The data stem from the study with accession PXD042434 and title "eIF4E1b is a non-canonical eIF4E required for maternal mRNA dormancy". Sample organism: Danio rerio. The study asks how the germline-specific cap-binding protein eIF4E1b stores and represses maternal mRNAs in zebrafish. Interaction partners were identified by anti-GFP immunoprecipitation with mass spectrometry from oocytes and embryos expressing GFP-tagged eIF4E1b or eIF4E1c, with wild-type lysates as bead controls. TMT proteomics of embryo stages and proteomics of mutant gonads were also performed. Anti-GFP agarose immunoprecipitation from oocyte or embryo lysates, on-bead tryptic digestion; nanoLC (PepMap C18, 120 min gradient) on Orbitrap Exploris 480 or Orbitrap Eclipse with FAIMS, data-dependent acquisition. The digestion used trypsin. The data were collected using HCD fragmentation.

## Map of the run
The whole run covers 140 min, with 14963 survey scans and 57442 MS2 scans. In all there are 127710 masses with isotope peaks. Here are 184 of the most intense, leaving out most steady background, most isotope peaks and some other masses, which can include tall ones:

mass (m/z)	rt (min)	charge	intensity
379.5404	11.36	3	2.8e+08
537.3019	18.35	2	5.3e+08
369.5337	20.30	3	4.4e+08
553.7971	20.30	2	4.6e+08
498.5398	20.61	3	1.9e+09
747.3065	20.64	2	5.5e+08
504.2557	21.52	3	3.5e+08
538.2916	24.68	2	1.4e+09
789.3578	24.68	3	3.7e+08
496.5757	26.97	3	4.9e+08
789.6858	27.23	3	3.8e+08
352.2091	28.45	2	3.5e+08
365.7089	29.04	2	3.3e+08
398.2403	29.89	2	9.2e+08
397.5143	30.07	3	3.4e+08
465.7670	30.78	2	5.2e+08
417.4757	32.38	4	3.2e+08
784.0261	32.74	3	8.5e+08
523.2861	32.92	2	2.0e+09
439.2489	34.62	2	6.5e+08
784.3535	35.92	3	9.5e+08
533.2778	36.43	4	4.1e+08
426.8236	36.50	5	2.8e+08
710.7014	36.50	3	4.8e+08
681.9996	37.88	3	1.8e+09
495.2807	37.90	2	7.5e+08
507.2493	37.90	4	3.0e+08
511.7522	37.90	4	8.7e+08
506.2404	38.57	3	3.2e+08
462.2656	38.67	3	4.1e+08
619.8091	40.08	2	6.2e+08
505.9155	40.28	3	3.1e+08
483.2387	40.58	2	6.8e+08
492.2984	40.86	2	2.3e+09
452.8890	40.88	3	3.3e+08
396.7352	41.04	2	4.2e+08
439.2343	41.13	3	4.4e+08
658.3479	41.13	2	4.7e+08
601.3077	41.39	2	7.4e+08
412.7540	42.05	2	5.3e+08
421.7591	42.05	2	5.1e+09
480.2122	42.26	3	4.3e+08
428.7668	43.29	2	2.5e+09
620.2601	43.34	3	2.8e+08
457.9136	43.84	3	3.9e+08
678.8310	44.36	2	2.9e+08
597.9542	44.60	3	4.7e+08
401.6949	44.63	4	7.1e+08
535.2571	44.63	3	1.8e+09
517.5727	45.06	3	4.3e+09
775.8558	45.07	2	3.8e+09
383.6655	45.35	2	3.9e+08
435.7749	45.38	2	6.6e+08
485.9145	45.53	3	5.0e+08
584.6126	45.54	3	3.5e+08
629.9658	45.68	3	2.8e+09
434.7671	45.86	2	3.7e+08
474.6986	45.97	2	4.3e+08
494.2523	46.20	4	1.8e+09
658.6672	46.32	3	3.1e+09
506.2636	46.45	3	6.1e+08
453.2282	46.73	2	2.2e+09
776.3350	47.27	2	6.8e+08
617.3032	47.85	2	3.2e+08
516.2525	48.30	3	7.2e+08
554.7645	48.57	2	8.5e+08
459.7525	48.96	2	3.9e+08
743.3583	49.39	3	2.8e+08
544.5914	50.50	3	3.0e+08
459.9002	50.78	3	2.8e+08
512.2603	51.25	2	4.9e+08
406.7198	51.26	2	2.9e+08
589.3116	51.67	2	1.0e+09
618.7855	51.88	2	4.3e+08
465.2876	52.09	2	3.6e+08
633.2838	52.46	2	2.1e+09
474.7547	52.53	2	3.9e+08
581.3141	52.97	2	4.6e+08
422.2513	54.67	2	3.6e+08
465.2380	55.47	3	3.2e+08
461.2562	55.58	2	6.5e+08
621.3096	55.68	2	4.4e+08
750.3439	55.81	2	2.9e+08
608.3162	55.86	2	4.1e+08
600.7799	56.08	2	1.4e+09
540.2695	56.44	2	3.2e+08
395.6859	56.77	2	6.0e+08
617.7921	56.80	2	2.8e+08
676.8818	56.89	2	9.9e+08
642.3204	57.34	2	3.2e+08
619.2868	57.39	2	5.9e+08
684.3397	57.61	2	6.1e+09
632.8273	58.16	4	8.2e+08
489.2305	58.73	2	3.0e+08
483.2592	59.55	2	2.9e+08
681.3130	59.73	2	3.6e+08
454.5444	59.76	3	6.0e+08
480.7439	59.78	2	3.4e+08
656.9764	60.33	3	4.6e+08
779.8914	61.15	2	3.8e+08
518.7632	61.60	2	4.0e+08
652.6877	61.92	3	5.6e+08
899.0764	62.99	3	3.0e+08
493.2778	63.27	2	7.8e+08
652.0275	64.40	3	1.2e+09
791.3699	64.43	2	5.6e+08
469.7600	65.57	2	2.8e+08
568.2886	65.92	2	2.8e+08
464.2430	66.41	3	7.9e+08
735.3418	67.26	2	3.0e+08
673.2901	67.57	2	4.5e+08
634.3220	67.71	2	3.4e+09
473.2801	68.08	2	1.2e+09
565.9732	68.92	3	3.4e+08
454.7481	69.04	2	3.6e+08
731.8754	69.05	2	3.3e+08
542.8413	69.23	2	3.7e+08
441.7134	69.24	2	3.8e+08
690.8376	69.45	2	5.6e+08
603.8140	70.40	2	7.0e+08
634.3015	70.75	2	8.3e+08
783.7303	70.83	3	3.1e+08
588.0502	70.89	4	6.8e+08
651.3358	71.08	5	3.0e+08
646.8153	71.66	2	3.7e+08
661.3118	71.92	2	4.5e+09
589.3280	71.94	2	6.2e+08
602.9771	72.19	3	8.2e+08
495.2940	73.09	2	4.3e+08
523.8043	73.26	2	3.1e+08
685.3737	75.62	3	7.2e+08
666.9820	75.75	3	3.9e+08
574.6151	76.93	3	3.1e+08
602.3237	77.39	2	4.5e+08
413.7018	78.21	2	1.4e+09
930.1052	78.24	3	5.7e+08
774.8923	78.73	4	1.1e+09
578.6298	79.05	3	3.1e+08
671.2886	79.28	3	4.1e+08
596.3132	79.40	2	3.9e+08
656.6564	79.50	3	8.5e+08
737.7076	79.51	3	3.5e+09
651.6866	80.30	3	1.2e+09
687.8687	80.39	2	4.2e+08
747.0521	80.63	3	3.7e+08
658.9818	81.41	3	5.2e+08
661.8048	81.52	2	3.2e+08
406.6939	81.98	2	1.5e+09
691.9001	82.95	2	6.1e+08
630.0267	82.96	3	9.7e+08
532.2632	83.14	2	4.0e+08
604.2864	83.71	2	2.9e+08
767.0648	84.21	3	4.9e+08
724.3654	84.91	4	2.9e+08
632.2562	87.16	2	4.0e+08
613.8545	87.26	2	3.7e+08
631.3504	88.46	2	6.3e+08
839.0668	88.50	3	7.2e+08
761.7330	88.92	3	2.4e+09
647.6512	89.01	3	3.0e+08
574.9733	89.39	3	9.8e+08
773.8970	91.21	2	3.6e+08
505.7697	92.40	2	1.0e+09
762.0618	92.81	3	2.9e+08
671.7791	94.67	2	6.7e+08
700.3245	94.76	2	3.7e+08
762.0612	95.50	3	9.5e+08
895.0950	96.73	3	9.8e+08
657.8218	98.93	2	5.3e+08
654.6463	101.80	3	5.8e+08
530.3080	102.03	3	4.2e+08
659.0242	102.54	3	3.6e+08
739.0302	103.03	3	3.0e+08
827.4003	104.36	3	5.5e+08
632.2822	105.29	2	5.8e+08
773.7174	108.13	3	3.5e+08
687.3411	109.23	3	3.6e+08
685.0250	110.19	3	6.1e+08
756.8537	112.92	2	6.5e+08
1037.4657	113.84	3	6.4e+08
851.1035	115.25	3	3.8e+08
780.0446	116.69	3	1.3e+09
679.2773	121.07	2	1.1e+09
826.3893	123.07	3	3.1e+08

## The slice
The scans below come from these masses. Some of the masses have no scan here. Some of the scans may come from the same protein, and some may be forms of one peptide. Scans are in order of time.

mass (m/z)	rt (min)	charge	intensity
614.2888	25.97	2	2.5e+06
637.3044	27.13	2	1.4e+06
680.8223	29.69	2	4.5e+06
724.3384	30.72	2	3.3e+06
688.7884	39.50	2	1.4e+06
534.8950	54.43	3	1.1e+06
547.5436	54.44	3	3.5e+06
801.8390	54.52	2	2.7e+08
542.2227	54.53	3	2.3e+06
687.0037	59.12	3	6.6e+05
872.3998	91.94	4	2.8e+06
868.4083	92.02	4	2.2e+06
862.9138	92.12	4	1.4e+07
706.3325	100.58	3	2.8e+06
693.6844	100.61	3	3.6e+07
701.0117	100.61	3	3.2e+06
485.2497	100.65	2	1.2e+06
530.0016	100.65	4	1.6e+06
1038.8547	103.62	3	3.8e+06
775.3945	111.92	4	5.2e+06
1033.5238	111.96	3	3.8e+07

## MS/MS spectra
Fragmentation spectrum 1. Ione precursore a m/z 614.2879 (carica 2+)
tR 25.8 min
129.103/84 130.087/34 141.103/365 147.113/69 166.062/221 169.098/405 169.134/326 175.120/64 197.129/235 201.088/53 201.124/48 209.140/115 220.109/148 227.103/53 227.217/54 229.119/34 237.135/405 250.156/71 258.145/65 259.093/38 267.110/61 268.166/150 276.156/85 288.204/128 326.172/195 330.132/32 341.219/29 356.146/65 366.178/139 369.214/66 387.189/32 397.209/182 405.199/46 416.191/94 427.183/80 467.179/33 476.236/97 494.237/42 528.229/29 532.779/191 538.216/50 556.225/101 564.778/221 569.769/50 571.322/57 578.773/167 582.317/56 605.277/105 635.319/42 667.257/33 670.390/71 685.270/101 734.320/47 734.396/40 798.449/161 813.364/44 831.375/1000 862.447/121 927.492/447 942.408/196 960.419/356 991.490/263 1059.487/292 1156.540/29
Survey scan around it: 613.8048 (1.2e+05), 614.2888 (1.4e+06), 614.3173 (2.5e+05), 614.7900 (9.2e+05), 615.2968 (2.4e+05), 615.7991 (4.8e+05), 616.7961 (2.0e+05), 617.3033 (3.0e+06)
Candidate peptides:
- APVEPEEAEEK: highly likely
From: Eukaryotic translation initiation factor 4 gamma 1a isoform X1 (eif4g1a, A0A8M3B020)
Assigned peaks: y1+ = 147.11, y2+ = 276.16, y3+ = 405.20, y4+ = 476.24, y5+ = 605.28, y6+ = 734.32, y7+ = 831.38, y7++ = 416.19, y8+ = 960.42, y9+ = 1059.49, y10+ = 1156.54, y10++ = 578.77, b2+ = 169.10, b3+ = 268.17, b4+ = 397.21, y1-H2O+ = 129.10, y1-NH3+ = 130.09, y2-H2O+ = 258.15, y3-H2O+ = 387.19, y7-H2O+ = 813.36, y8-H2O+ = 942.41, y10-H2O++ = 569.77, b3-H2O+ = 250.16, a2+ = 141.10, a4+ = 369.21, int PV-CO = 169.13, int PV = 197.13, int EA = 201.09, int VE-CO = 201.12, int EP = 227.10, int VE = 229.12, int EE = 259.09, int PVE = 326.17, int EEA = 330.13, int EPE = 356.15, int PEEA = 427.18, int PEEAE = 556.23, int PEEAEE = 685.27

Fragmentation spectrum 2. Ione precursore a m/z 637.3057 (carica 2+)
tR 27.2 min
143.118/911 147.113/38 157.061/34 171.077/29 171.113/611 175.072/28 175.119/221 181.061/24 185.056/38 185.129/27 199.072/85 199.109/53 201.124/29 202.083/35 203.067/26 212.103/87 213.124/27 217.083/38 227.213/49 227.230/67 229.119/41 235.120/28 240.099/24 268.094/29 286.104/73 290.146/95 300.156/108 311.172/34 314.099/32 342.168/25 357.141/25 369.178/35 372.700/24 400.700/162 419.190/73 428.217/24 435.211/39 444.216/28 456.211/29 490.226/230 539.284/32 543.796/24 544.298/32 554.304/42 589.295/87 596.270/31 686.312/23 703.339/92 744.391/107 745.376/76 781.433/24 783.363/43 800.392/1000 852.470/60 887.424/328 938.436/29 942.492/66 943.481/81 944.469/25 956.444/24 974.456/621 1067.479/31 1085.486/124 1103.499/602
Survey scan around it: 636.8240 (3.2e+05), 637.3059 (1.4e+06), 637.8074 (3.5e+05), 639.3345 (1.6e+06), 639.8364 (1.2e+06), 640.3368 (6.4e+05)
Candidate peptides:
- AVESSPNVAEDR: almost certain
From: Eukaryotic translation initiation factor 4 gamma 1a isoform X1 (eif4g1a, A0A8M3B020)
Assigned peaks: y1+ = 175.12, y2+ = 290.15, y3+ = 419.19, y4+ = 490.23, y5+ = 589.30, y6+ = 703.34, y7+ = 800.39, y7++ = 400.70, y8+ = 887.42, y8++ = 444.22, y9+ = 974.46, y10+ = 1103.50, b2+ = 171.11, b3+ = 300.16, y6-NH3+ = 686.31, y7-NH3+ = 783.36, y8-H2O++ = 435.21, y9-H2O+ = 956.44, y10-H2O+ = 1085.49, b4-H2O+ = 369.18, b5-H2O+ = 456.21, a2+ = 143.12, int SS-H2O = 157.06, int SS = 175.07, int ES-H2O = 199.07, int VE-CO = 201.12, int PN = 212.10, int ES = 217.08, int VE = 229.12, int PNV = 311.17

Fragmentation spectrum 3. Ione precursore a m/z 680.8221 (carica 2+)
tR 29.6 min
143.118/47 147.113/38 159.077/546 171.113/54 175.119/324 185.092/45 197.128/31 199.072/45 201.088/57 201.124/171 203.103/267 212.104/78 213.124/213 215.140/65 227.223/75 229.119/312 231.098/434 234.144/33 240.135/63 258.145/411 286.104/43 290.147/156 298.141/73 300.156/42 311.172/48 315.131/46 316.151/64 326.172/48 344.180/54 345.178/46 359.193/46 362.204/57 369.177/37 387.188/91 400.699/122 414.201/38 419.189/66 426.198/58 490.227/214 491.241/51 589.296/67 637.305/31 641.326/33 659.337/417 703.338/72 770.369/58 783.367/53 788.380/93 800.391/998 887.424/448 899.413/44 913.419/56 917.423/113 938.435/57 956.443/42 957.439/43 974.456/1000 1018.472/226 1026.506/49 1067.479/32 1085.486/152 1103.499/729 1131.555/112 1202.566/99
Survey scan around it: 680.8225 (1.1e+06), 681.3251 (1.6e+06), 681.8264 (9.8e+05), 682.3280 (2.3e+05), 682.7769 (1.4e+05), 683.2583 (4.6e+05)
Relative to scan 2, the neutral mass is about 87.03 Da heavier. The peaks in common include that scan's y4+, y5+, y6+, y7+, y7++, y8+, y9+ and y10+. Shifted by that mass: that scan's b2+ to 258.15 (b3+ here), b3+ to 387.19 (b4+ here).
Candidate peptides:
- SAVESSPNVAEDR: almost certain
From: Eukaryotic translation initiation factor 4 gamma 1a isoform X1 (eif4g1a, A0A8M3B020)
Assigned peaks: y1+ = 175.12, y2+ = 290.15, y3+ = 419.19, y4+ = 490.23, y5+ = 589.30, y6+ = 703.34, y7+ = 800.39, y7++ = 400.70, y8+ = 887.42, y9+ = 974.46, y10+ = 1103.50, y11+ = 1202.57, y12++ = 637.31, b2+ = 159.08, b3+ = 258.15, b4+ = 387.19, y7-NH3+ = 783.37, y9-H2O+ = 956.44, y10-H2O+ = 1085.49, b3-H2O+ = 240.14, b4-H2O+ = 369.18, a4+ = 359.19, int AV-CO = 143.12, int AV = 171.11, int SP = 185.09, int AE = 201.09, int VE-CO = 201.12, int PN = 212.10, int VE = 229.12, int VES-H2O = 298.14, int AVE = 300.16, int PNV = 311.17, int VES = 316.15, int NVAE = 414.20, y9-H2O+ M+1 = 957.44

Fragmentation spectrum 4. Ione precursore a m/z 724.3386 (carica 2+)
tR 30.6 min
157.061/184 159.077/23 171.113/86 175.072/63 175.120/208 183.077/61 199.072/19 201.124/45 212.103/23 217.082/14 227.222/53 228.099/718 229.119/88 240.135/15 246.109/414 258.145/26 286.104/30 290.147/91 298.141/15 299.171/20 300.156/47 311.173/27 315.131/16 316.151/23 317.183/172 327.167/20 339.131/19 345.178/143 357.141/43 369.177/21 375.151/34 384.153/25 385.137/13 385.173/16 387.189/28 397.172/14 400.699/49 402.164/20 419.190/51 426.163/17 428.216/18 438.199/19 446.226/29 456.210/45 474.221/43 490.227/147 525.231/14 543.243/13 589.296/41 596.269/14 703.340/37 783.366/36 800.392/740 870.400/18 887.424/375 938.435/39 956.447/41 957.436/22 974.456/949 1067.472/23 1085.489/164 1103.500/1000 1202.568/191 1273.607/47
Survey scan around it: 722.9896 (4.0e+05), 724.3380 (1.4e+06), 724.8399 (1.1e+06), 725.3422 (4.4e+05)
Relative to scan 3, the neutral mass is about 87.03 Da heavier. Recurring here: scan 3's y5+, y6+, y7+, y7++, y8+, y9+, y10+ and y11+. Shifted by that mass: scan 3's b2+ to 246.11 (b3+ here), b3+ to 345.18 (b4+ here), b4+ to 474.22 (b5+ here).
Candidate peptides:
- SSAVESSPNVAEDR: almost certain
From: Eukaryotic translation initiation factor 4 gamma 1a isoform X1 (eif4g1a, A0A8M3B020)
Assigned peaks: y1+ = 175.12, y2+ = 290.15, y3+ = 419.19, y4+ = 490.23, y5+ = 589.30, y6+ = 703.34, y7+ = 800.39, y7++ = 400.70, y8+ = 887.42, y9+ = 974.46, y10+ = 1103.50, y11+ = 1202.57, y12+ = 1273.61, b2+ = 175.07, b3+ = 246.11, b4+ = 345.18, b5+ = 474.22, y3-NH3+ = 402.16, y7-NH3+ = 783.37, y8-NH3+ = 870.40, y9-H2O+ = 956.45, y9-NH3+ = 957.44, y10-H2O+ = 1085.49, b2-H2O+ = 157.06, b3-H2O+ = 228.10, b4-H2O+ = 327.17, b5-H2O+ = 456.21, b6-H2O+ = 543.24, a4+ = 317.18, a5+ = 446.23, int SA = 159.08, int AV = 171.11, int ES-H2O = 199.07, int VE-CO = 201.12, int PN = 212.10, int ES = 217.08, int VE = 229.12, int SAV-H2O = 240.14, int SAV = 258.15, int VES-H2O = 298.14, int AVE = 300.16, int PNV = 311.17, int VES = 316.15, int SAVE = 387.19

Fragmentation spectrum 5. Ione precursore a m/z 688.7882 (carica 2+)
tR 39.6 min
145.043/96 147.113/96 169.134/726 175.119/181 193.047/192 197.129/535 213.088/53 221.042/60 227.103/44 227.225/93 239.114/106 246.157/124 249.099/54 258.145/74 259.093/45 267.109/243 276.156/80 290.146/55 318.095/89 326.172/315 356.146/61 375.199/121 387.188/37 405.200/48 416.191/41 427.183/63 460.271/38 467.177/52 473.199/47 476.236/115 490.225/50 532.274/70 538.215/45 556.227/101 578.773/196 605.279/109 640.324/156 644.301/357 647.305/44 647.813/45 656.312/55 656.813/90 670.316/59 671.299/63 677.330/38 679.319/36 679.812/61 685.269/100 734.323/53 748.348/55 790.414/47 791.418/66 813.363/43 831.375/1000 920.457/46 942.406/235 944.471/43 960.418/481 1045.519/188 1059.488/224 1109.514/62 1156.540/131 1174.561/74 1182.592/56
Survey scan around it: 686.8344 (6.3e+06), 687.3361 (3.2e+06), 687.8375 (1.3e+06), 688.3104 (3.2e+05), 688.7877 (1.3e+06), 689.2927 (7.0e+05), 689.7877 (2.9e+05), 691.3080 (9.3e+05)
Against scan 1, the neutral mass is about 149.00 Da heavier. Recurring here: scan 1's y5+, y6+, y7+, y7++, y8+, y9+, y10+ and y10++. Moved by the same mass: that scan's b2+ to 318.10 (b3+ here).
Candidate peptides:
- C[+45.9877]APVEPEEAEEK: highly likely
From: Eukaryotic translation initiation factor 4 gamma 1a isoform X1 (eif4g1a, A0A8M3B020)
Assigned peaks: y1+ = 147.11, y2+ = 276.16, y3+ = 405.20, y4+ = 476.24, y5+ = 605.28, y6+ = 734.32, y7+ = 831.38, y7++ = 416.19, y8+ = 960.42, y9+ = 1059.49, y10+ = 1156.54, y10++ = 578.77, b2+ = 221.04, b3+ = 318.10, y2-H2O+ = 258.15, y3-H2O+ = 387.19, y7-H2O+ = 813.36, y8-H2O+ = 942.41, a2+ = 193.05, int PVE = 326.17, int EPE = 356.15, int PEEA = 427.18, int PEEAE = 556.23, int PEEAEE = 685.27

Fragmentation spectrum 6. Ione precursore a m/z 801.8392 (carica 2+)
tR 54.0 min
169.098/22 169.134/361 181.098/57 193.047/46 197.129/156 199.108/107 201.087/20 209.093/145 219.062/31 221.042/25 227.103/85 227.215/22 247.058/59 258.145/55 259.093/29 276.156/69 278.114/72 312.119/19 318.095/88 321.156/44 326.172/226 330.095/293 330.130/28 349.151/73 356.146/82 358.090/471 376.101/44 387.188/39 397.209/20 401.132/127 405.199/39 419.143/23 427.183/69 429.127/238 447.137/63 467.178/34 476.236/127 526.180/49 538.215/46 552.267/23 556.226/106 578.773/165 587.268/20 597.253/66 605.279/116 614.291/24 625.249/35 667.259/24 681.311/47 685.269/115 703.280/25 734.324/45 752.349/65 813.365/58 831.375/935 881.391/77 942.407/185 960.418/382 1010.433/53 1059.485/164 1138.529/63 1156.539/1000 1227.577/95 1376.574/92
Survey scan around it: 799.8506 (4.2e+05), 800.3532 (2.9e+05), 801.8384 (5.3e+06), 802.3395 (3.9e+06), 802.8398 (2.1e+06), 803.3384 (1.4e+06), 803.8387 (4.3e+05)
Against scan 5, the neutral mass is about 226.10 Da heavier. The peaks in common include that scan's y4+, y5+, y6+, y7+, y8+, y9+, y10+ and y10++. Moved by the same mass: scan 5's b2+ to 447.14 (b4+ here).
Candidate peptides:
- EPC[+45.9877]APVEPEEAEEK: highly likely
From: Eukaryotic translation initiation factor 4 gamma 1a isoform X1 (eif4g1a, A0A8M3B020)
Assigned peaks: y2+ = 276.16, y3+ = 405.20, y4+ = 476.24, y5+ = 605.28, y6+ = 734.32, y7+ = 831.38, y8+ = 960.42, y9+ = 1059.49, y10+ = 1156.54, y10++ = 578.77, y11+ = 1227.58, y11++ = 614.29, y12+ = 1376.57, b2+ = 227.10, b3+ = 376.10, b4+ = 447.14, y2-H2O+ = 258.15, y3-H2O+ = 387.19, y5-H2O+ = 587.27, y7-H2O+ = 813.37, y8-H2O+ = 942.41, y10-H2O+ = 1138.53, b2-H2O+ = 209.09, b3-H2O+ = 358.09, b4-H2O+ = 429.13, b5-H2O+ = 526.18, b6-H2O+ = 625.25, a2+ = 199.11, a4+ = 419.14, int AP = 169.10, int PV-CO = 169.13, int C[+45.9877]A-CO = 193.05, int PV = 197.13, int EA = 201.09, int PC[+45.9877]-CO = 219.06, int C[+45.9877]A = 221.04, int PC[+45.9877] = 247.06, int EE = 259.09, int EEA-H2O = 312.12, int PC[+45.9877]A = 318.10, int PVE = 326.17, int EEA = 330.13, int EPE = 356.15, int APVE = 397.21, int PEEA = 427.18, int PVEPE = 552.27, int PEEAE = 556.23, int PVEPEE = 681.31, int PEEAEE = 685.27

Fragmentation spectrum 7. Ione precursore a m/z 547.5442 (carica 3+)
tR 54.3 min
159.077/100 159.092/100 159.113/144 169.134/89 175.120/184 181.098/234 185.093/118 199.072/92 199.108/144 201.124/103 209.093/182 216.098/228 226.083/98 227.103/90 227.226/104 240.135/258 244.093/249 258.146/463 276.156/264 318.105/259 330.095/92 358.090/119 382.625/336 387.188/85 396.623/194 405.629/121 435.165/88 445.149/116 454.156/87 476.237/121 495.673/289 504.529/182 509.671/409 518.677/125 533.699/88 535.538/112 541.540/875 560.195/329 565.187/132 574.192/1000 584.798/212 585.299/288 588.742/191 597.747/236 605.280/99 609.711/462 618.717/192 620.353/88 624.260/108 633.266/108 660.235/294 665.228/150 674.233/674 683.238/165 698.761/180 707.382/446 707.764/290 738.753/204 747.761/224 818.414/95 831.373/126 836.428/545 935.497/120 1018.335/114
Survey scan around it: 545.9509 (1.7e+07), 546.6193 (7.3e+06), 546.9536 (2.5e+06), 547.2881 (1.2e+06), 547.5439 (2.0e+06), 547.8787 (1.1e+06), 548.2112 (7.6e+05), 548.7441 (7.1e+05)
Candidate peptides:
- EPC(mmts)APVEPEEAEEK + a calcium ion in place of two protons (+37.947 Da) (site open): about even
From: Eukaryotic translation initiation factor 4 gamma 1a isoform X1 (eif4g1a, A0A8M3B020), if the peptide is right
Assigned peaks: y2+ = 276.16, y4+ = 476.24, y5+ = 605.28, y7+ = 831.37, y10++ = 597.75, y11++ = 633.27, y12++ = 707.76, y13+++ = 504.53, b2+ = 227.10, y2-H2O+ = 258.15, y3-H2O+ = 387.19, y10-H2O++ = 588.74, y11-H2O++ = 624.26, y12-H2O++ = 698.76, b2-H2O+ = 209.09, b3-H2O+ = 358.09, b9-H2O+ = 1018.34, a2+ = 199.11, precursor-H2O+++ = 541.54

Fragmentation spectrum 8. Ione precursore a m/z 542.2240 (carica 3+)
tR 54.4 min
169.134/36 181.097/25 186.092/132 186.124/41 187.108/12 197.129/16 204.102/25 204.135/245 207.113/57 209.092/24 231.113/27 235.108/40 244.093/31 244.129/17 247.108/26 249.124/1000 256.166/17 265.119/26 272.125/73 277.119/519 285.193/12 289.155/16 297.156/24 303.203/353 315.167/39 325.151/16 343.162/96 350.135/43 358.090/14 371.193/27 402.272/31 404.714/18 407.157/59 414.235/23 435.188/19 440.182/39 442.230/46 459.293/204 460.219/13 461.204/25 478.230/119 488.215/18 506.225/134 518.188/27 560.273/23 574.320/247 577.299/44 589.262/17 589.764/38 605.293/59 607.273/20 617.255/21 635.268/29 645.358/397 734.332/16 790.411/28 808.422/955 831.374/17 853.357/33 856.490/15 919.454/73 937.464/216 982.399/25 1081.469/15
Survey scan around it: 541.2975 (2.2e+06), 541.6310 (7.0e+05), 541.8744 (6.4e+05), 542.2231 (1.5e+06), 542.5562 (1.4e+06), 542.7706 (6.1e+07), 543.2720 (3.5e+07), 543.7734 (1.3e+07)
Candidate peptides:
- EPC(mmts)APVEPEEAEEK + a sodium ion in place of a proton (+21.982 Da) (site open): about even
From: Eukaryotic translation initiation factor 4 gamma 1a isoform X1 (eif4g1a, A0A8M3B020), if the peptide is right
Assigned peaks: y7+ = 831.37, y8+ = 982.40, y9+ = 1081.47, y10++ = 589.76, b2-H2O+ = 209.09, b3-H2O+ = 358.09

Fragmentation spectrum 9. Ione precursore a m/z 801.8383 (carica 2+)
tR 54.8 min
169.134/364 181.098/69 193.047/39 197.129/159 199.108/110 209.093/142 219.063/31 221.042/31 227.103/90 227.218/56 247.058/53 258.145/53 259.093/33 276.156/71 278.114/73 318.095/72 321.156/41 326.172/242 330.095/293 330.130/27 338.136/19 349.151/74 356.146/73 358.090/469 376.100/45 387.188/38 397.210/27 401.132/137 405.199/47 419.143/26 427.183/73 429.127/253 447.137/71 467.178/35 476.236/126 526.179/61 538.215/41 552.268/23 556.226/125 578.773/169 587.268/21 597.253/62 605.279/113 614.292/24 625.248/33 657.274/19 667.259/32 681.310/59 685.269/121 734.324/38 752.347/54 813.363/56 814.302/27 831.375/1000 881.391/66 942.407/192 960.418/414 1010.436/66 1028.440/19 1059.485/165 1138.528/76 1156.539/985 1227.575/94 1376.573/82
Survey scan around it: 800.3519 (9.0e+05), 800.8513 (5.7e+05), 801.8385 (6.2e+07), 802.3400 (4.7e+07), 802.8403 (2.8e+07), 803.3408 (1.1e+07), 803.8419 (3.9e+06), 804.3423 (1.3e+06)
The same precursor as scan 6. Shared peaks include that scan's y7+, y8+, y9+, y10+, y10++, y11+, y11++ and y12+.
Candidate peptides:
- EPC[+45.9877]APVEPEEAEEK: highly likely
From: Eukaryotic translation initiation factor 4 gamma 1a isoform X1 (eif4g1a, A0A8M3B020)
Assigned peaks: y2+ = 276.16, y3+ = 405.20, y4+ = 476.24, y5+ = 605.28, y6+ = 734.32, y7+ = 831.38, y8+ = 960.42, y9+ = 1059.49, y10+ = 1156.54, y10++ = 578.77, y11+ = 1227.58, y11++ = 614.29, y12+ = 1376.57, b2+ = 227.10, b3+ = 376.10, b4+ = 447.14, y2-H2O+ = 258.15, y3-H2O+ = 387.19, y5-H2O+ = 587.27, y7-H2O+ = 813.36, y8-H2O+ = 942.41, y10-H2O+ = 1138.53, b2-H2O+ = 209.09, b3-H2O+ = 358.09, b4-H2O+ = 429.13, b5-H2O+ = 526.18, b6-H2O+ = 625.25, a2+ = 199.11, a4+ = 419.14, int PV-CO = 169.13, int C[+45.9877]A-CO = 193.05, int PV = 197.13, int PC[+45.9877]-CO = 219.06, int C[+45.9877]A = 221.04, int PC[+45.9877] = 247.06, int EE = 259.09, int PC[+45.9877]A = 318.10, int PVE = 326.17, int EEA = 330.13, int EPE-H2O = 338.14, int EPE = 356.15, int APVE = 397.21, int PEEA = 427.18, int PVEPE = 552.27, int PEEAE = 556.23, int PVEPEE = 681.31, int PEEAEE = 685.27

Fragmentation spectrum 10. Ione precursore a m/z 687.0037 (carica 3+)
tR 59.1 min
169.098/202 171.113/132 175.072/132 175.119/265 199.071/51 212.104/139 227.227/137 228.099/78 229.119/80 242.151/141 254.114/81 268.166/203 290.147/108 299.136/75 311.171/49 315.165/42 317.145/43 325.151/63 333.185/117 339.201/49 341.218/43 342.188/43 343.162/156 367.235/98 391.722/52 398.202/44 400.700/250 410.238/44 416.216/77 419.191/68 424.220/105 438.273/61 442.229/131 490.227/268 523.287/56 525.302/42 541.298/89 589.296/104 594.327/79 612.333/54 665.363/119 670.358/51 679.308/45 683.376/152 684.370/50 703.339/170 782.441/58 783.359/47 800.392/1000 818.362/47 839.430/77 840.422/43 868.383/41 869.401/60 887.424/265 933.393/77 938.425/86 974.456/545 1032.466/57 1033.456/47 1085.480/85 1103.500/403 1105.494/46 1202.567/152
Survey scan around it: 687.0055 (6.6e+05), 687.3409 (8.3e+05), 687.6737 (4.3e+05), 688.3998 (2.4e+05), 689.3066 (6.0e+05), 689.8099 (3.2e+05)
Against scan 4, the neutral mass is about 611.33 Da heavier. Recurring here: that scan's y5+, y6+, y7+, y7++, y8+, y9+, y10+ and y11+.
Candidate peptides:
- SSPAVVASSAVESSPNVAEDR: almost certain
From: Eukaryotic translation initiation factor 4 gamma 1a isoform X1 (eif4g1a, A0A8M3B020)
Assigned peaks: y1+ = 175.12, y2+ = 290.15, y3+ = 419.19, y4+ = 490.23, y5+ = 589.30, y6+ = 703.34, y7+ = 800.39, y7++ = 400.70, y8+ = 887.42, y9+ = 974.46, y10+ = 1103.50, y11+ = 1202.57, b2+ = 175.07, b4+ = 343.16, b5+ = 442.23, b6+ = 541.30, b7+ = 612.33, y7-NH3+ = 783.36, y10-H2O+ = 1085.48, b3-H2O+ = 254.11, b4-H2O+ = 325.15, b5-H2O+ = 424.22, b6-H2O+ = 523.29, b7-H2O+ = 594.33, b10-H2O+ = 839.43, a4+ = 315.17, int PA = 169.10, int AV = 171.11, int PN = 212.10, int VE = 229.12, int PAV = 268.17, int SPN = 299.14, int PNV = 311.17, int ASSA = 317.15, int AVVA = 341.22, int PAVV = 367.24, int SPNV = 398.20, int PAVVA = 438.27, int PAVVAS = 525.30

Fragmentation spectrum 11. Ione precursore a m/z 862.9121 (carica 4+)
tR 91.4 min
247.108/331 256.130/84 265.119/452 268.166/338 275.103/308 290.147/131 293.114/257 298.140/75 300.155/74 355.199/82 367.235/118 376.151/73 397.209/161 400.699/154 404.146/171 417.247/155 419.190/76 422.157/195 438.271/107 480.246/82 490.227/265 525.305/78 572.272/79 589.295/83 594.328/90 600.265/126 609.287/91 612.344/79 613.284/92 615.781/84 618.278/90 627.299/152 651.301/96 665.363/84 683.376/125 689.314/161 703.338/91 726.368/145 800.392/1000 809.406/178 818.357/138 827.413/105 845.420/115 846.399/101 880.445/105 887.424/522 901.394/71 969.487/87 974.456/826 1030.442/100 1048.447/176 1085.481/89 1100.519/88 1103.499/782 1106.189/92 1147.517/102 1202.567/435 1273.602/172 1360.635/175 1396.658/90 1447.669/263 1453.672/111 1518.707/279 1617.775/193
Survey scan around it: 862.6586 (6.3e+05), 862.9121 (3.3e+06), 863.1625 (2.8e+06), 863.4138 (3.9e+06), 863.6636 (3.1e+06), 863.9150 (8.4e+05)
Relative to scan 10, this peptide measures about 1389.63 Da heavier. The peaks in common include scan 10's y5+, y6+, y7+, y7++, y8+, y9+, y10+ and y11+.
Candidate peptides:
- EYEPVAETEVTAASSPAVVASSAVESSPNVAEDR: almost certain
From: Eukaryotic translation initiation factor 4 gamma 1a isoform X1 (eif4g1a, A0A8M3B020)
Assigned peaks: y2+ = 290.15, y3+ = 419.19, y4+ = 490.23, y5+ = 589.30, y6+ = 703.34, y7+ = 800.39, y7++ = 400.70, y8+ = 887.42, y9+ = 974.46, y10+ = 1103.50, y11+ = 1202.57, y12+ = 1273.60, y13+ = 1360.64, y14+ = 1447.67, y15+ = 1518.71, y16+ = 1617.78, b2+ = 293.11, b3+ = 422.16, b5+ = 618.28, b6+ = 689.31, b7+ = 818.36, b9+ = 1048.45, b10+ = 1147.52, y5-NH3+ = 572.27, y10-H2O+ = 1085.48, b2-H2O+ = 275.10, b3-H2O+ = 404.15, b5-H2O+ = 600.27, b8-H2O+ = 901.39, b9-H2O+ = 1030.44, a2+ = 265.12, int SPA = 256.13, int PVA = 268.17, int VAE = 300.16, int SPAV = 355.20, int PAVV = 367.24, int EPVA = 397.21, int PAVVA = 438.27, int PAVVAS = 525.31, int PVAETE = 627.30

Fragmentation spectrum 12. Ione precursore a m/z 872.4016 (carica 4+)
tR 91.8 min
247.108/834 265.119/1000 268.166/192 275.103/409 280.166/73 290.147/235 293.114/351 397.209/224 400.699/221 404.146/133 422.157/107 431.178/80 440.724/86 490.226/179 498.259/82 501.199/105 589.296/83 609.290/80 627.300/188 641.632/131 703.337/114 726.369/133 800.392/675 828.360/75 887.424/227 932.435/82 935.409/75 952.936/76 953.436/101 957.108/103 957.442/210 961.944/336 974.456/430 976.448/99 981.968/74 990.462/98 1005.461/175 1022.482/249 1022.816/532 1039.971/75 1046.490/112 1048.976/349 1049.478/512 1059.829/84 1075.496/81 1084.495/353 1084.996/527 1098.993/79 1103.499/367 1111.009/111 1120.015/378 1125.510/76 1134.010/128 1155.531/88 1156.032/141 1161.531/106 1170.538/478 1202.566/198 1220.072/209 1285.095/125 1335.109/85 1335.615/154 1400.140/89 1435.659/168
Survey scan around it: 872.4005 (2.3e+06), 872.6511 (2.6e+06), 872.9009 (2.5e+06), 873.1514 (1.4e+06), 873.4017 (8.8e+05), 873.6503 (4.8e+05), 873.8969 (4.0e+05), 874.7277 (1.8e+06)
Candidate peptides: unidentified

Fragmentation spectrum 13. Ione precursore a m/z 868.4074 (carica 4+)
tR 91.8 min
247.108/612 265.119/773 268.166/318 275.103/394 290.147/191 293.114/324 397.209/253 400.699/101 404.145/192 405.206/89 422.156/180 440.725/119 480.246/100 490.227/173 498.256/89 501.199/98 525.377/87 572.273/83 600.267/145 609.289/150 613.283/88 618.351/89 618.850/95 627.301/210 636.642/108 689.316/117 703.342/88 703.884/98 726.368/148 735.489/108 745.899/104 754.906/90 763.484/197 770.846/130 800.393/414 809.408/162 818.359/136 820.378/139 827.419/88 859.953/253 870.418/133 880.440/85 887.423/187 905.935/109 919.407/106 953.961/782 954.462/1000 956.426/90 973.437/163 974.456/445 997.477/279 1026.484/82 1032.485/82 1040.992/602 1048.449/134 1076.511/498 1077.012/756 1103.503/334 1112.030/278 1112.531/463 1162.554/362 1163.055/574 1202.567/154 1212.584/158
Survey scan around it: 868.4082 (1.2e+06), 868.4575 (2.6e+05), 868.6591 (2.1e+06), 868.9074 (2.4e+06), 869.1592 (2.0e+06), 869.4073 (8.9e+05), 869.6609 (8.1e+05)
Candidate peptides: no peptide assigned

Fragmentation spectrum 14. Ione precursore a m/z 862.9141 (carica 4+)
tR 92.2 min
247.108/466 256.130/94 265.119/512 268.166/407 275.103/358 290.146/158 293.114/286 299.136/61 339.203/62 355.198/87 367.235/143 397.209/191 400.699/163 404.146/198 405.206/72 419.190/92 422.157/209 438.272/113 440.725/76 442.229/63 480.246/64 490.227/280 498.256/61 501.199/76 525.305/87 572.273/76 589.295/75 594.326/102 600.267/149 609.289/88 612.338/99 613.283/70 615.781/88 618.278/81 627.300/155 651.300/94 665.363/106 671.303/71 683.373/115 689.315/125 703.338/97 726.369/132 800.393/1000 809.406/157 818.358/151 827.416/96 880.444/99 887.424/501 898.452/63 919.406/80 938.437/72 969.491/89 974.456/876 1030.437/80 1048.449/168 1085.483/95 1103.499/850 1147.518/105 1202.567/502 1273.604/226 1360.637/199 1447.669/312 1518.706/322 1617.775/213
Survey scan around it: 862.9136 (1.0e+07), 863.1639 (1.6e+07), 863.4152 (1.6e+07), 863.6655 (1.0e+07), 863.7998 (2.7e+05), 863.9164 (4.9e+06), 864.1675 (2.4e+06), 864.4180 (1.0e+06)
Same precursor as scan 11. The peaks in common include scan 11's y9+, y10+, y11+, y12+, y13+, y14+, y15+ and y16+.
Candidate peptides:
- EYEPVAETEVTAASSPAVVASSAVESSPNVAEDR: almost certain
From: Eukaryotic translation initiation factor 4 gamma 1a isoform X1 (eif4g1a, A0A8M3B020)
Assigned peaks: y2+ = 290.15, y3+ = 419.19, y4+ = 490.23, y5+ = 589.30, y6+ = 703.34, y7+ = 800.39, y7++ = 400.70, y8+ = 887.42, y9+ = 974.46, y10+ = 1103.50, y11+ = 1202.57, y12+ = 1273.60, y13+ = 1360.64, y14+ = 1447.67, y15+ = 1518.71, y16+ = 1617.78, b2+ = 293.11, b3+ = 422.16, b5+ = 618.28, b6+ = 689.32, b7+ = 818.36, b8+ = 919.41, b9+ = 1048.45, b10+ = 1147.52, y5-NH3+ = 572.27, y10-H2O+ = 1085.48, b2-H2O+ = 275.10, b3-H2O+ = 404.15, b4-H2O+ = 501.20, b5-H2O+ = 600.27, b6-H2O+ = 671.30, b9-H2O+ = 1030.44, a2+ = 265.12, int SPA = 256.13, int PVA = 268.17, int SPN = 299.14, int SPAV = 355.20, int PAVV = 367.24, int EPVA = 397.21, int PAVVA = 438.27, int PVAET = 498.26, int PAVVAS = 525.31, int PVAETE = 627.30

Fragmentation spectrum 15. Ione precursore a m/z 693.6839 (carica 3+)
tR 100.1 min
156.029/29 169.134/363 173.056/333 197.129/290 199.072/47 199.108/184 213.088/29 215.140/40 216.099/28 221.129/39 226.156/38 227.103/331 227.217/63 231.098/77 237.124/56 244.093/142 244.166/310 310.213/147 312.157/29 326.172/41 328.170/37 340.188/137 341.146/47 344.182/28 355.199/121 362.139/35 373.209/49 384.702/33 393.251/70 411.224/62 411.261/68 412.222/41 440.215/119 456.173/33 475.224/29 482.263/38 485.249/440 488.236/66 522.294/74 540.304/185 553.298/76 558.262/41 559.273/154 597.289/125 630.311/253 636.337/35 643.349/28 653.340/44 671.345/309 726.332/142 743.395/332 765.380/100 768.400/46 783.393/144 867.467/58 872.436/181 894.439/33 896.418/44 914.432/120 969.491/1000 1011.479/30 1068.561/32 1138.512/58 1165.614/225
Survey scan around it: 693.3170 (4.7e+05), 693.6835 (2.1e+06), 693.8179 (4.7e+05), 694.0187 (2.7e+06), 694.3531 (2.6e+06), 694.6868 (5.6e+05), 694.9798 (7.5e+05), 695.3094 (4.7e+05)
Candidate peptides:
- DGAPVITEMPVPELAADEPK: almost certain
From: Eukaryotic translation initiation factor 4 gamma 1a isoform X1 (eif4g1a, A0A8M3B020)
Assigned peaks: y2+ = 244.17, y3+ = 373.21, y4+ = 488.24, y5+ = 559.27, y6+ = 630.31, y7+ = 743.40, y8+ = 872.44, y9+ = 969.49, y9++ = 485.25, y10+ = 1068.56, y11+ = 1165.61, b2+ = 173.06, b3+ = 244.09, b4+ = 341.15, b5+ = 440.22, b6+ = 553.30, b8+ = 783.39, b9+ = 914.43, b10+ = 1011.48, y2-H2O+ = 226.16, y3-H2O+ = 355.20, b7-H2O+ = 636.34, b8-H2O+ = 765.38, b9-H2O+ = 896.42, a3+ = 216.10, a5+ = 412.22, int PV-CO = 169.13, int PV = 197.13, int PE-CO = 199.11, int TE-H2O = 213.09, int IT = 215.14, int PE = 227.10, int TE = 231.10, int PVI = 310.21, int VPE = 326.17, int MPV = 328.17, int PEL = 340.19, int ITE = 344.18, int TEM = 362.14, int PELA = 411.22, int PVIT = 411.26, int ITEM = 475.22, int PELAA = 482.26, int PVITE = 540.30, int PELAAD = 597.29, int PVITEM = 671.35

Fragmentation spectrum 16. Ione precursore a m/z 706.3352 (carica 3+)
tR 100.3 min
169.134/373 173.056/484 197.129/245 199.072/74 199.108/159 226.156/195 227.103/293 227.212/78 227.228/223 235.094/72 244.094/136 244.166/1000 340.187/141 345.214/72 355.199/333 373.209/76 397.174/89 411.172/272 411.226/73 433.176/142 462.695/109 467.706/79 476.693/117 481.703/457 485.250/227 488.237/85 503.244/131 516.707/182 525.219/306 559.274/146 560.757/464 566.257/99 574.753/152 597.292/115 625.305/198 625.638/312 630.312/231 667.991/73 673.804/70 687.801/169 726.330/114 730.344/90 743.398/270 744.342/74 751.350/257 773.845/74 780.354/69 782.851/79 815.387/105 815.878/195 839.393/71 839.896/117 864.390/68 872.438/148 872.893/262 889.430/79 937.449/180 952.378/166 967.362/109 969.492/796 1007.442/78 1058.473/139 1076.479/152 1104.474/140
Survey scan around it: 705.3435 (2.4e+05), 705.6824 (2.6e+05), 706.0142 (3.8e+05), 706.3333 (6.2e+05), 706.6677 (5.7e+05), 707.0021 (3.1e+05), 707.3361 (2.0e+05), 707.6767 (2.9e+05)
Against scan 15, this peptide measures about 37.95 Da heavier. Recurring here: that scan's y3+, y4+, y5+, y6+, y7+, y8+, y9+ and y9++.
Candidate peptides:
- DGAPVITEMPVPELAADEPK and a potassium ion in place of a proton (+37.956 Da), position not fixed by the fragments: highly likely
From: Eukaryotic translation initiation factor 4 gamma 1a isoform X1 (eif4g1a, A0A8M3B020)
Assigned peaks: y2+ = 244.17, y3+ = 373.21, y4+ = 488.24, y5+ = 559.27, y6+ = 630.31, y7+ = 743.40, y8+ = 872.44, y9+ = 969.49, y9++ = 485.25, y14++ = 782.85, y15++ = 839.39, y17++ = 937.45, y17+++ = 625.31, y19+++ = 667.99, b2+ = 173.06, b3+ = 244.09, y2-H2O+ = 226.16, y3-H2O+ = 355.20, y14-H2O++ = 773.85, int PEL = 340.19, int PELA = 411.23, int PELAAD = 597.29, y17+++ M+1 = 625.64, y15++ M+1 = 839.90

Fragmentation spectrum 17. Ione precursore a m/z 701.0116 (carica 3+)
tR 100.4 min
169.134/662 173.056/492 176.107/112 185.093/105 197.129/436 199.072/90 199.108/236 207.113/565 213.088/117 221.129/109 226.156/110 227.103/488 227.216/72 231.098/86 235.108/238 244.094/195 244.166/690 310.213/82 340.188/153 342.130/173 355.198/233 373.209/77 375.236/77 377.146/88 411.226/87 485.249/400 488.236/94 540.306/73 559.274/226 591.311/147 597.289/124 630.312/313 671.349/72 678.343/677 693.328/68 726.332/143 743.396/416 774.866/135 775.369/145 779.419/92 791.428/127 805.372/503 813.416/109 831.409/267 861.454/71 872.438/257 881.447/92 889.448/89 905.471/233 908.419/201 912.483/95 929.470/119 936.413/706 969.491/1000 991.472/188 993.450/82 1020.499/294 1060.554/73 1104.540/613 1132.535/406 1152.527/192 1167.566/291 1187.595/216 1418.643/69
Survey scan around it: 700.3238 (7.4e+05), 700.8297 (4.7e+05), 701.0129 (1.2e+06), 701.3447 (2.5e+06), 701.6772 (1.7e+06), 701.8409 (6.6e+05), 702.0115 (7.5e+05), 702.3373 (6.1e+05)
Relative to scan 15, this peptide measures about 21.98 Da heavier. The peaks in common include that scan's y3+, y4+, y5+, y6+, y7+, y8+, y9+ and y9++. Moved by the same mass: that scan's b8+ to 805.37, b9+ to 936.41.
Candidate peptides:
- DGAPVITEMPVPELAADEPK, carrying a sodium ion in place of a proton (+21.982 Da) at an undetermined site: highly likely
From: Eukaryotic translation initiation factor 4 gamma 1a isoform X1 (eif4g1a, A0A8M3B020)
Assigned peaks: y2+ = 244.17, y3+ = 373.21, y4+ = 488.24, y5+ = 559.27, y6+ = 630.31, y7+ = 743.40, y8+ = 872.44, y9+ = 969.49, y9++ = 485.25, y14++ = 774.87, y15++ = 831.41, y17++ = 929.47, b2+ = 173.06, b3+ = 244.09, b8+ = 805.37, b9+ = 936.41, b11+ = 1132.54, y2-H2O+ = 226.16, y3-H2O+ = 355.20, a9+ = 908.42, a11+ = 1104.54, int PV-CO = 169.13, int PV = 197.13, int PE-CO = 199.11, int PE = 227.10, int PVI = 310.21, int PEL = 340.19, int DEP = 342.13, int PELA = 411.23, int PELAAD = 597.29, int PVITE(na)M = 693.33, y14++ M+1 = 775.37

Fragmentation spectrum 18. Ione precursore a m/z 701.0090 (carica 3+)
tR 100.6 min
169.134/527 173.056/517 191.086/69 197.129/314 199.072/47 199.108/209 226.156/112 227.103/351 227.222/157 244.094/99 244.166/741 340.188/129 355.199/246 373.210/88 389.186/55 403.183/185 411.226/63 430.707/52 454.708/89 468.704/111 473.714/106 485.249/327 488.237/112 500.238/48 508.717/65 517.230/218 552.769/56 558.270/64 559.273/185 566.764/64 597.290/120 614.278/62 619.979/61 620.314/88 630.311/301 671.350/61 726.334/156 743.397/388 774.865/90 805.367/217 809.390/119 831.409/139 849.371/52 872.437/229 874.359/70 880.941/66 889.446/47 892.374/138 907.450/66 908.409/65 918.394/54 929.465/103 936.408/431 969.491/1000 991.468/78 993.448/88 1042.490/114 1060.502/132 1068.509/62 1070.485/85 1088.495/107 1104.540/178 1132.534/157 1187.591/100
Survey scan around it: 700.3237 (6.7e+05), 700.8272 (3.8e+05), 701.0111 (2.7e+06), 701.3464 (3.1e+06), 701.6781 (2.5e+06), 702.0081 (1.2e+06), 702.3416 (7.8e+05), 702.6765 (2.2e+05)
Same precursor as scan 17 and at about the same time. The peaks in common include that scan's y6+, y7+, y8+, y9+, y9++, y14++, y15++ and y17++.
Candidate peptides:
- DGAPVITEMPVPELAADEPK, carrying a sodium ion in place of a proton (+21.982 Da) at an undetermined site: highly likely
From: Eukaryotic translation initiation factor 4 gamma 1a isoform X1 (eif4g1a, A0A8M3B020)
Assigned peaks: y2+ = 244.17, y3+ = 373.21, y4+ = 488.24, y5+ = 559.27, y6+ = 630.31, y7+ = 743.40, y8+ = 872.44, y9+ = 969.49, y9++ = 485.25, y14++ = 774.87, y15++ = 831.41, y16++ = 880.94, y17++ = 929.47, y17+++ = 619.98, b2+ = 173.06, b3+ = 244.09, b8+ = 805.37, b9+ = 936.41, b11+ = 1132.53, y2-H2O+ = 226.16, y3-H2O+ = 355.20, b9-H2O+ = 918.39, a11+ = 1104.54, int PV-CO = 169.13, int PV = 197.13, int PE-CO = 199.11, int PE = 227.10, int PEL = 340.19, int PELA = 411.23, int PELAAD = 597.29, y17+++ M+1 = 620.31

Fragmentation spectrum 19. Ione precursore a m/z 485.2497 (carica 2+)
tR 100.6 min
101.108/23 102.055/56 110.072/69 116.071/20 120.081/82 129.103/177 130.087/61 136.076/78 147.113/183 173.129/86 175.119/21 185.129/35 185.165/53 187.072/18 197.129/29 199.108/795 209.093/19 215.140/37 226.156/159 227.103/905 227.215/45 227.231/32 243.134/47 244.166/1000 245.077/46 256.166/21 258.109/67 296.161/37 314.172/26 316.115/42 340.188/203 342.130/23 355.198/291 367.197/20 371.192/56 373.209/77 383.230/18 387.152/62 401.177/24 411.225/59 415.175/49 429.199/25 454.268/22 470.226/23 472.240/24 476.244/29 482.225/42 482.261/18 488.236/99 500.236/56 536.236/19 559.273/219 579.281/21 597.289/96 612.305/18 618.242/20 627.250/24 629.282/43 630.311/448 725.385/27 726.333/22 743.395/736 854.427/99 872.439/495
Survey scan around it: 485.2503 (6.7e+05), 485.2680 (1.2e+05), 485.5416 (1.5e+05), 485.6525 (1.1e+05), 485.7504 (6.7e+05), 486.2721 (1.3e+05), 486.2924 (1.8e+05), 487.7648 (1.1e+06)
Relative to scan 15, the neutral mass is about 1109.55 Da lighter. Recurring here: scan 15's y2+, y3+, y4+, y5+, y6+, y7+ and y8+.
Candidate peptides:
- PELAADEPK: almost certain
From: Eukaryotic translation initiation factor 4 gamma 1a isoform X1 (eif4g1a, A0A8M3B020)
Assigned peaks: y1+ = 147.11, y2+ = 244.17, y3+ = 373.21, y4+ = 488.24, y5+ = 559.27, y6+ = 630.31, y7+ = 743.40, y8+ = 872.44, b2+ = 227.10, b3+ = 340.19, b4+ = 411.23, b5+ = 482.26, b6+ = 597.29, b7+ = 726.33, y1-H2O+ = 129.10, y1-NH3+ = 130.09, y2-H2O+ = 226.16, y3-H2O+ = 355.20, y4-H2O+ = 470.23, y6-H2O+ = 612.31, y7-H2O+ = 725.39, y8-H2O+ = 854.43, b2-H2O+ = 209.09, b6-H2O+ = 579.28, a2+ = 199.11, a4+ = 383.23, a5+ = 454.27, precursor-H2O++ = 476.24, int LA = 185.13, int AD = 187.07, int EL-CO = 215.14, int EL = 243.13, int DE = 245.08, int LAA = 256.17, int AAD = 258.11, int ELA-H2O = 296.16, int ELA = 314.17, int ADE = 316.12, int DEP = 342.13, int LAAD = 371.19, int AADE = 387.15, immonium K = 101.11, immonium E = 102.06

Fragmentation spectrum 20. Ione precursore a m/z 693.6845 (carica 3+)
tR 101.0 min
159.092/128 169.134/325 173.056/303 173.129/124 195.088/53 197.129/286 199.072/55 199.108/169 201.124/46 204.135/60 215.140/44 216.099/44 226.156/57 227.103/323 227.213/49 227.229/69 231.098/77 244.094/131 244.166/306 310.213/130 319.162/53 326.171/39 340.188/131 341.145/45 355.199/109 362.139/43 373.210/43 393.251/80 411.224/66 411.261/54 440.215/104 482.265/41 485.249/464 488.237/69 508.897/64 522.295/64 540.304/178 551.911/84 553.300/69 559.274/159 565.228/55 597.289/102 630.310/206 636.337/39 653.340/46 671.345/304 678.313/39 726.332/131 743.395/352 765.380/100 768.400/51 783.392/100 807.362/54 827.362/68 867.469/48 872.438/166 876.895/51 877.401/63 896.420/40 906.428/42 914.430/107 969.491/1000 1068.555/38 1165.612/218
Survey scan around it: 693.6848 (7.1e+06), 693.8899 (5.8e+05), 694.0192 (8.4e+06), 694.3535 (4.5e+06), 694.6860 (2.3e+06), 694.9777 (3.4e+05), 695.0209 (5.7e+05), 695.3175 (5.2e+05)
The same precursor as scan 15. Shared peaks include that scan's y5+, y6+, y7+, y8+, y9+, y9++, y10+ and y11+.
Candidate peptides:
- DGAPVITEMPVPELAADEPK: almost certain
From: Eukaryotic translation initiation factor 4 gamma 1a isoform X1 (eif4g1a, A0A8M3B020)
Assigned peaks: y2+ = 244.17, y3+ = 373.21, y4+ = 488.24, y5+ = 559.27, y6+ = 630.31, y7+ = 743.40, y8+ = 872.44, y9+ = 969.49, y9++ = 485.25, y10+ = 1068.56, y11+ = 1165.61, b2+ = 173.06, b3+ = 244.09, b4+ = 341.15, b5+ = 440.22, b6+ = 553.30, b8+ = 783.39, b9+ = 914.43, y2-H2O+ = 226.16, y3-H2O+ = 355.20, b7-H2O+ = 636.34, b8-H2O+ = 765.38, b9-H2O+ = 896.42, a3+ = 216.10, int PV-CO = 169.13, int PV = 197.13, int PE-CO = 199.11, int IT = 215.14, int PE = 227.10, int TE = 231.10, int PVI = 310.21, int VPE = 326.17, int PEL = 340.19, int TEM = 362.14, int PELA = 411.22, int PVIT = 411.26, int PELAA = 482.27, int PVITE = 540.30, int PELAAD = 597.29, int PVITEM = 671.35

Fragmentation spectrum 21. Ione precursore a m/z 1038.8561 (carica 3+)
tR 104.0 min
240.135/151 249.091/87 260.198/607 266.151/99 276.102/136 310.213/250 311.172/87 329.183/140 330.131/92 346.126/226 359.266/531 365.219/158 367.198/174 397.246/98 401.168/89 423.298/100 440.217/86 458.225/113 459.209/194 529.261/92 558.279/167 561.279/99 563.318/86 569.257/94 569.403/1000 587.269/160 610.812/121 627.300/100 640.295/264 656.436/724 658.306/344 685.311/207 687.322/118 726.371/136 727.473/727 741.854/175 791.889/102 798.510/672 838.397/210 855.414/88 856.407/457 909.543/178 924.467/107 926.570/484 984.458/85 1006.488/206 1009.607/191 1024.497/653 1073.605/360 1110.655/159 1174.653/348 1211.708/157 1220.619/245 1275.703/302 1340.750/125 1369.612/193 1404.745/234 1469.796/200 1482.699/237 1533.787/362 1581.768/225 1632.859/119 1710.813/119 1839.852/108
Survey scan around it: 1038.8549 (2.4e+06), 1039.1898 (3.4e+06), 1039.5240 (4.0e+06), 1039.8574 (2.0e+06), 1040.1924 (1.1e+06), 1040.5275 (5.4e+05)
Candidate peptides:
- EKAEEAPTPAPVC[+45.9877]LVEETTM[+15.9949]QAASPIVLK: highly likely
From: Eukaryotic translation initiation factor 4 gamma 1a isoform X1 (eif4g1a, A0A8M3B020)
Assigned peaks: y2+ = 260.20, y3+ = 359.27, y5+ = 569.40, y6+ = 656.44, y7+ = 727.47, y8+ = 798.51, y9+ = 926.57, y10+ = 1073.61, y11+ = 1174.65, y12+ = 1275.70, y13+ = 1404.75, y14+ = 1533.79, y15+ = 1632.86, b3+ = 329.18, b4+ = 458.23, b5+ = 587.27, b6+ = 658.31, b8+ = 856.41, b10+ = 1024.50, b11++ = 561.28, b12+ = 1220.62, b12++ = 610.81, b13+ = 1369.61, b13++ = 685.31, b14+ = 1482.70, b14++ = 741.85, b15+ = 1581.77, b16+ = 1710.81, b17+ = 1839.85, y9-NH3+ = 909.54, y10-CH4SO+ = 1009.61, y11-CH4SO+ = 1110.66, y12-CH4SO+ = 1211.71, y13-CH4SO+ = 1340.75, y14-CH4SO+ = 1469.80, b2-H2O+ = 240.14, b3-H2O+ = 311.17, b4-H2O+ = 440.22, b5-H2O+ = 569.26, b6-H2O+ = 640.30, b8-H2O+ = 838.40, b10-H2O+ = 1006.49, int TM[+15.9949] = 249.09, int PAP = 266.15, int M[+15.9949]Q = 276.10, int PIV = 310.21, int AEE = 330.13, int PVC[+45.9877] = 346.13, int PAPV = 365.22, int APTP = 367.20, int SPIV = 397.25, int AEEA = 401.17, int PIVL = 423.30, int PVC[+45.9877]L = 459.21, int PVC[+45.9877]LV = 558.28, int PTPAPV = 563.32, int PAPVC[+45.9877]L = 627.30, int PVC[+45.9877]LVE = 687.32

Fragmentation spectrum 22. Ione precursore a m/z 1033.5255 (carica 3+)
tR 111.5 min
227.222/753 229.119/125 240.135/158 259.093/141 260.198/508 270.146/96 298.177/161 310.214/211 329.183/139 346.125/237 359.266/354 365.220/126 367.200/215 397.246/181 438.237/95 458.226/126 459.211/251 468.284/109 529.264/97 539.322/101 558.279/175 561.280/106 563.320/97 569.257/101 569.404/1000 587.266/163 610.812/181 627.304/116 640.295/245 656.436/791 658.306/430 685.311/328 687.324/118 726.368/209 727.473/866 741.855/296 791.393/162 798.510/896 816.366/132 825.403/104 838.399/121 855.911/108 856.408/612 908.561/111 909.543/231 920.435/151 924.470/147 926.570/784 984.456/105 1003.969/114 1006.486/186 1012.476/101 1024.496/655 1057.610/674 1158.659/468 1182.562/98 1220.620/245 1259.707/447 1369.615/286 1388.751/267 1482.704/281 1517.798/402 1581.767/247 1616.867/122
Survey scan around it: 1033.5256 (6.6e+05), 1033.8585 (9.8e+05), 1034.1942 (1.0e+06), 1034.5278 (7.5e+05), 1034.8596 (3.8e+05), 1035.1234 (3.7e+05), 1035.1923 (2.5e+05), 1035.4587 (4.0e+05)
Against scan 21, this peptide measures about 15.99 Da lighter. Recurring here: that scan's b15+, y2+, y3+, y5+, y6+, y7+, y8+ and y9+. Moved by the same mass: that scan's y10+ to 1057.61, y11+ to 1158.66, y12+ to 1259.71, y13+ to 1388.75, y14+ to 1517.80.
Candidate peptides:
- EKAEEAPTPAPVC[+45.9877]LVEETTMQAASPIVLK: highly likely
From: Eukaryotic translation initiation factor 4 gamma 1a isoform X1 (eif4g1a, A0A8M3B020)
Assigned peaks: y2+ = 260.20, y3+ = 359.27, y5+ = 569.40, y6+ = 656.44, y7+ = 727.47, y8+ = 798.51, y9+ = 926.57, y10+ = 1057.61, y11+ = 1158.66, y12+ = 1259.71, y13+ = 1388.75, y14+ = 1517.80, y15+ = 1616.87, b3+ = 329.18, b4+ = 458.23, b5+ = 587.27, b6+ = 658.31, b8+ = 856.41, b10+ = 1024.50, b11++ = 561.28, b12+ = 1220.62, b12++ = 610.81, b13+ = 1369.62, b13++ = 685.31, b14+ = 1482.70, b14++ = 741.86, b15+ = 1581.77, b15++ = 791.39, b16++ = 855.91, b17++ = 920.44, y9-H2O+ = 908.56, y9-NH3+ = 909.54, b2-H2O+ = 240.14, b5-H2O+ = 569.26, b6-H2O+ = 640.30, b8-H2O+ = 838.40, b10-H2O+ = 1006.49, b19-H2O++ = 1012.48, int VE = 229.12, int EE = 259.09, int APT = 270.15, int SPI = 298.18, int PIV = 310.21, int PVC[+45.9877] = 346.13, int PAPV = 365.22, int APTP = 367.20, int SPIV = 397.25, int PVC[+45.9877]L = 459.21, int PVC[+45.9877]LV = 558.28, int PTPAPV = 563.32, int PAPVC[+45.9877]L = 627.30, int PVC[+45.9877]LVE = 687.32

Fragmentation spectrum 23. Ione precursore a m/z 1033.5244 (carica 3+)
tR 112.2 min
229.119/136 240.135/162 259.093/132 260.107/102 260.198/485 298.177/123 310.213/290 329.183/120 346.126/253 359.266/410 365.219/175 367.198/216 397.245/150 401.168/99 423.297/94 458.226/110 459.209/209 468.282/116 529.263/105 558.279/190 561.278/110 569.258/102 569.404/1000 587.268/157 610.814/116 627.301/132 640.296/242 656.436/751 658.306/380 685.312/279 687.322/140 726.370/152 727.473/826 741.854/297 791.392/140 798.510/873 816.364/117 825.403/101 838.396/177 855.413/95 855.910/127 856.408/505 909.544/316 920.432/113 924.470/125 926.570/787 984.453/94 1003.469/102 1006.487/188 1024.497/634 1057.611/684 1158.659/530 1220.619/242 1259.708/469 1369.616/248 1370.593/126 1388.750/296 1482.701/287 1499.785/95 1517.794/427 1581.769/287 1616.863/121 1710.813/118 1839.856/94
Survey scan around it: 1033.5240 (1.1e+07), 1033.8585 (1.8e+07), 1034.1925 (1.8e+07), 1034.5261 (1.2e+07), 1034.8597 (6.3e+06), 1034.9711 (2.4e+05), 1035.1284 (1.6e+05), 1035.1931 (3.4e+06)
Same precursor as scan 22. The peaks in common include that scan's y8+, y9+, y10+, y11+, y12+, y13+, y14+ and y15+.
Candidate peptides:
- EKAEEAPTPAPVC[+45.9877]LVEETTMQAASPIVLK: highly likely
From: Eukaryotic translation initiation factor 4 gamma 1a isoform X1 (eif4g1a, A0A8M3B020)
Assigned peaks: y2+ = 260.20, y3+ = 359.27, y5+ = 569.40, y6+ = 656.44, y7+ = 727.47, y8+ = 798.51, y9+ = 926.57, y10+ = 1057.61, y11+ = 1158.66, y12+ = 1259.71, y13+ = 1388.75, y14+ = 1517.79, y15+ = 1616.86, b3+ = 329.18, b4+ = 458.23, b5+ = 587.27, b6+ = 658.31, b8+ = 856.41, b10+ = 1024.50, b11++ = 561.28, b12+ = 1220.62, b12++ = 610.81, b13+ = 1369.62, b13++ = 685.31, b14+ = 1482.70, b14++ = 741.85, b15+ = 1581.77, b15++ = 791.39, b16+ = 1710.81, b16++ = 855.91, b17+ = 1839.86, b17++ = 920.43, y9-NH3+ = 909.54, y14-H2O+ = 1499.79, b2-H2O+ = 240.14, b5-H2O+ = 569.26, b6-H2O+ = 640.30, b8-H2O+ = 838.40, b10-H2O+ = 1006.49, int VE = 229.12, int EE = 259.09, int MQ = 260.11, int SPI = 298.18, int PIV = 310.21, int PVC[+45.9877] = 346.13, int PAPV = 365.22, int APTP = 367.20, int SPIV = 397.25, int AEEA = 401.17, int PIVL = 423.30, int PVC[+45.9877]L = 459.21, int PVC[+45.9877]LV = 558.28, int PAPVC[+45.9877]L = 627.30, int PVC[+45.9877]LVE = 687.32

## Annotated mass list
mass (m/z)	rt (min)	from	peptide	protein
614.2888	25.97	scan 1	APVEPEEAEEK	eif4g1a
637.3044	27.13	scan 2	AVESSPNVAEDR	eif4g1a
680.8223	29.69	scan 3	SAVESSPNVAEDR	eif4g1a
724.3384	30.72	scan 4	SSAVESSPNVAEDR	eif4g1a
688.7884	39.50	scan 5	C[+45.9877]APVEPEEAEEK	eif4g1a
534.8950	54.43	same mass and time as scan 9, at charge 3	EPC[+45.9877]APVEPEEAEEK	eif4g1a
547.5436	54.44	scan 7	EPC(mmts)APVEPEEAEEK plus a calcium ion in place of two protons (+37.947 Da), site not determined (only a guess)	eif4g1a, if the peptide is right
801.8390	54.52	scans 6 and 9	EPC[+45.9877]APVEPEEAEEK	eif4g1a
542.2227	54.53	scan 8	EPC(mmts)APVEPEEAEEK plus a sodium ion in place of a proton (+21.982 Da), site not determined (only a guess)	eif4g1a, if the peptide is right
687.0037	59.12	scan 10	SSPAVVASSAVESSPNVAEDR	eif4g1a
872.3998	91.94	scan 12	not assigned	-
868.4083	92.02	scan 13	not assigned	-
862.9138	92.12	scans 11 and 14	EYEPVAETEVTAASSPAVVASSAVESSPNVAEDR	eif4g1a
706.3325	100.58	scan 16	DGAPVITEMPVPELAADEPK with a potassium ion in place of a proton (+37.956 Da) (unlocalised)	eif4g1a
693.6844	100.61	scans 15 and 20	DGAPVITEMPVPELAADEPK	eif4g1a
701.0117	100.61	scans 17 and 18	DGAPVITEMPVPELAADEPK + a sodium ion in place of a proton (+21.982 Da) (site open)	eif4g1a
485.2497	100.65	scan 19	PELAADEPK	eif4g1a
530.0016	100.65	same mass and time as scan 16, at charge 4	DGAPVITEMPVPELAADEPK and a potassium ion in place of a proton (+37.956 Da), position not fixed by the fragments	eif4g1a
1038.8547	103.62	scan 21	EKAEEAPTPAPVC[+45.9877]LVEETTM[+15.9949]QAASPIVLK	eif4g1a
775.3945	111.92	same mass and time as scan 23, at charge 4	EKAEEAPTPAPVC[+45.9877]LVEETTMQAASPIVLK	eif4g1a
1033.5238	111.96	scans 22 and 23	EKAEEAPTPAPVC[+45.9877]LVEETTMQAASPIVLK	eif4g1a

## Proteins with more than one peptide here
- Scans 1, 2, 3, 4, 5, 6, 9, 10, 11, 14, 15, 16, 17, 18, 19, 20, 21, 22 and 23: 11 peptides of Eukaryotic translation initiation factor 4 gamma 1a isoform X1 (eif4g1a, A0A8M3B020). These scans cover residues 405-472 and 525-553 of its 1640 residues. Scans 7 and 8 may belong here too.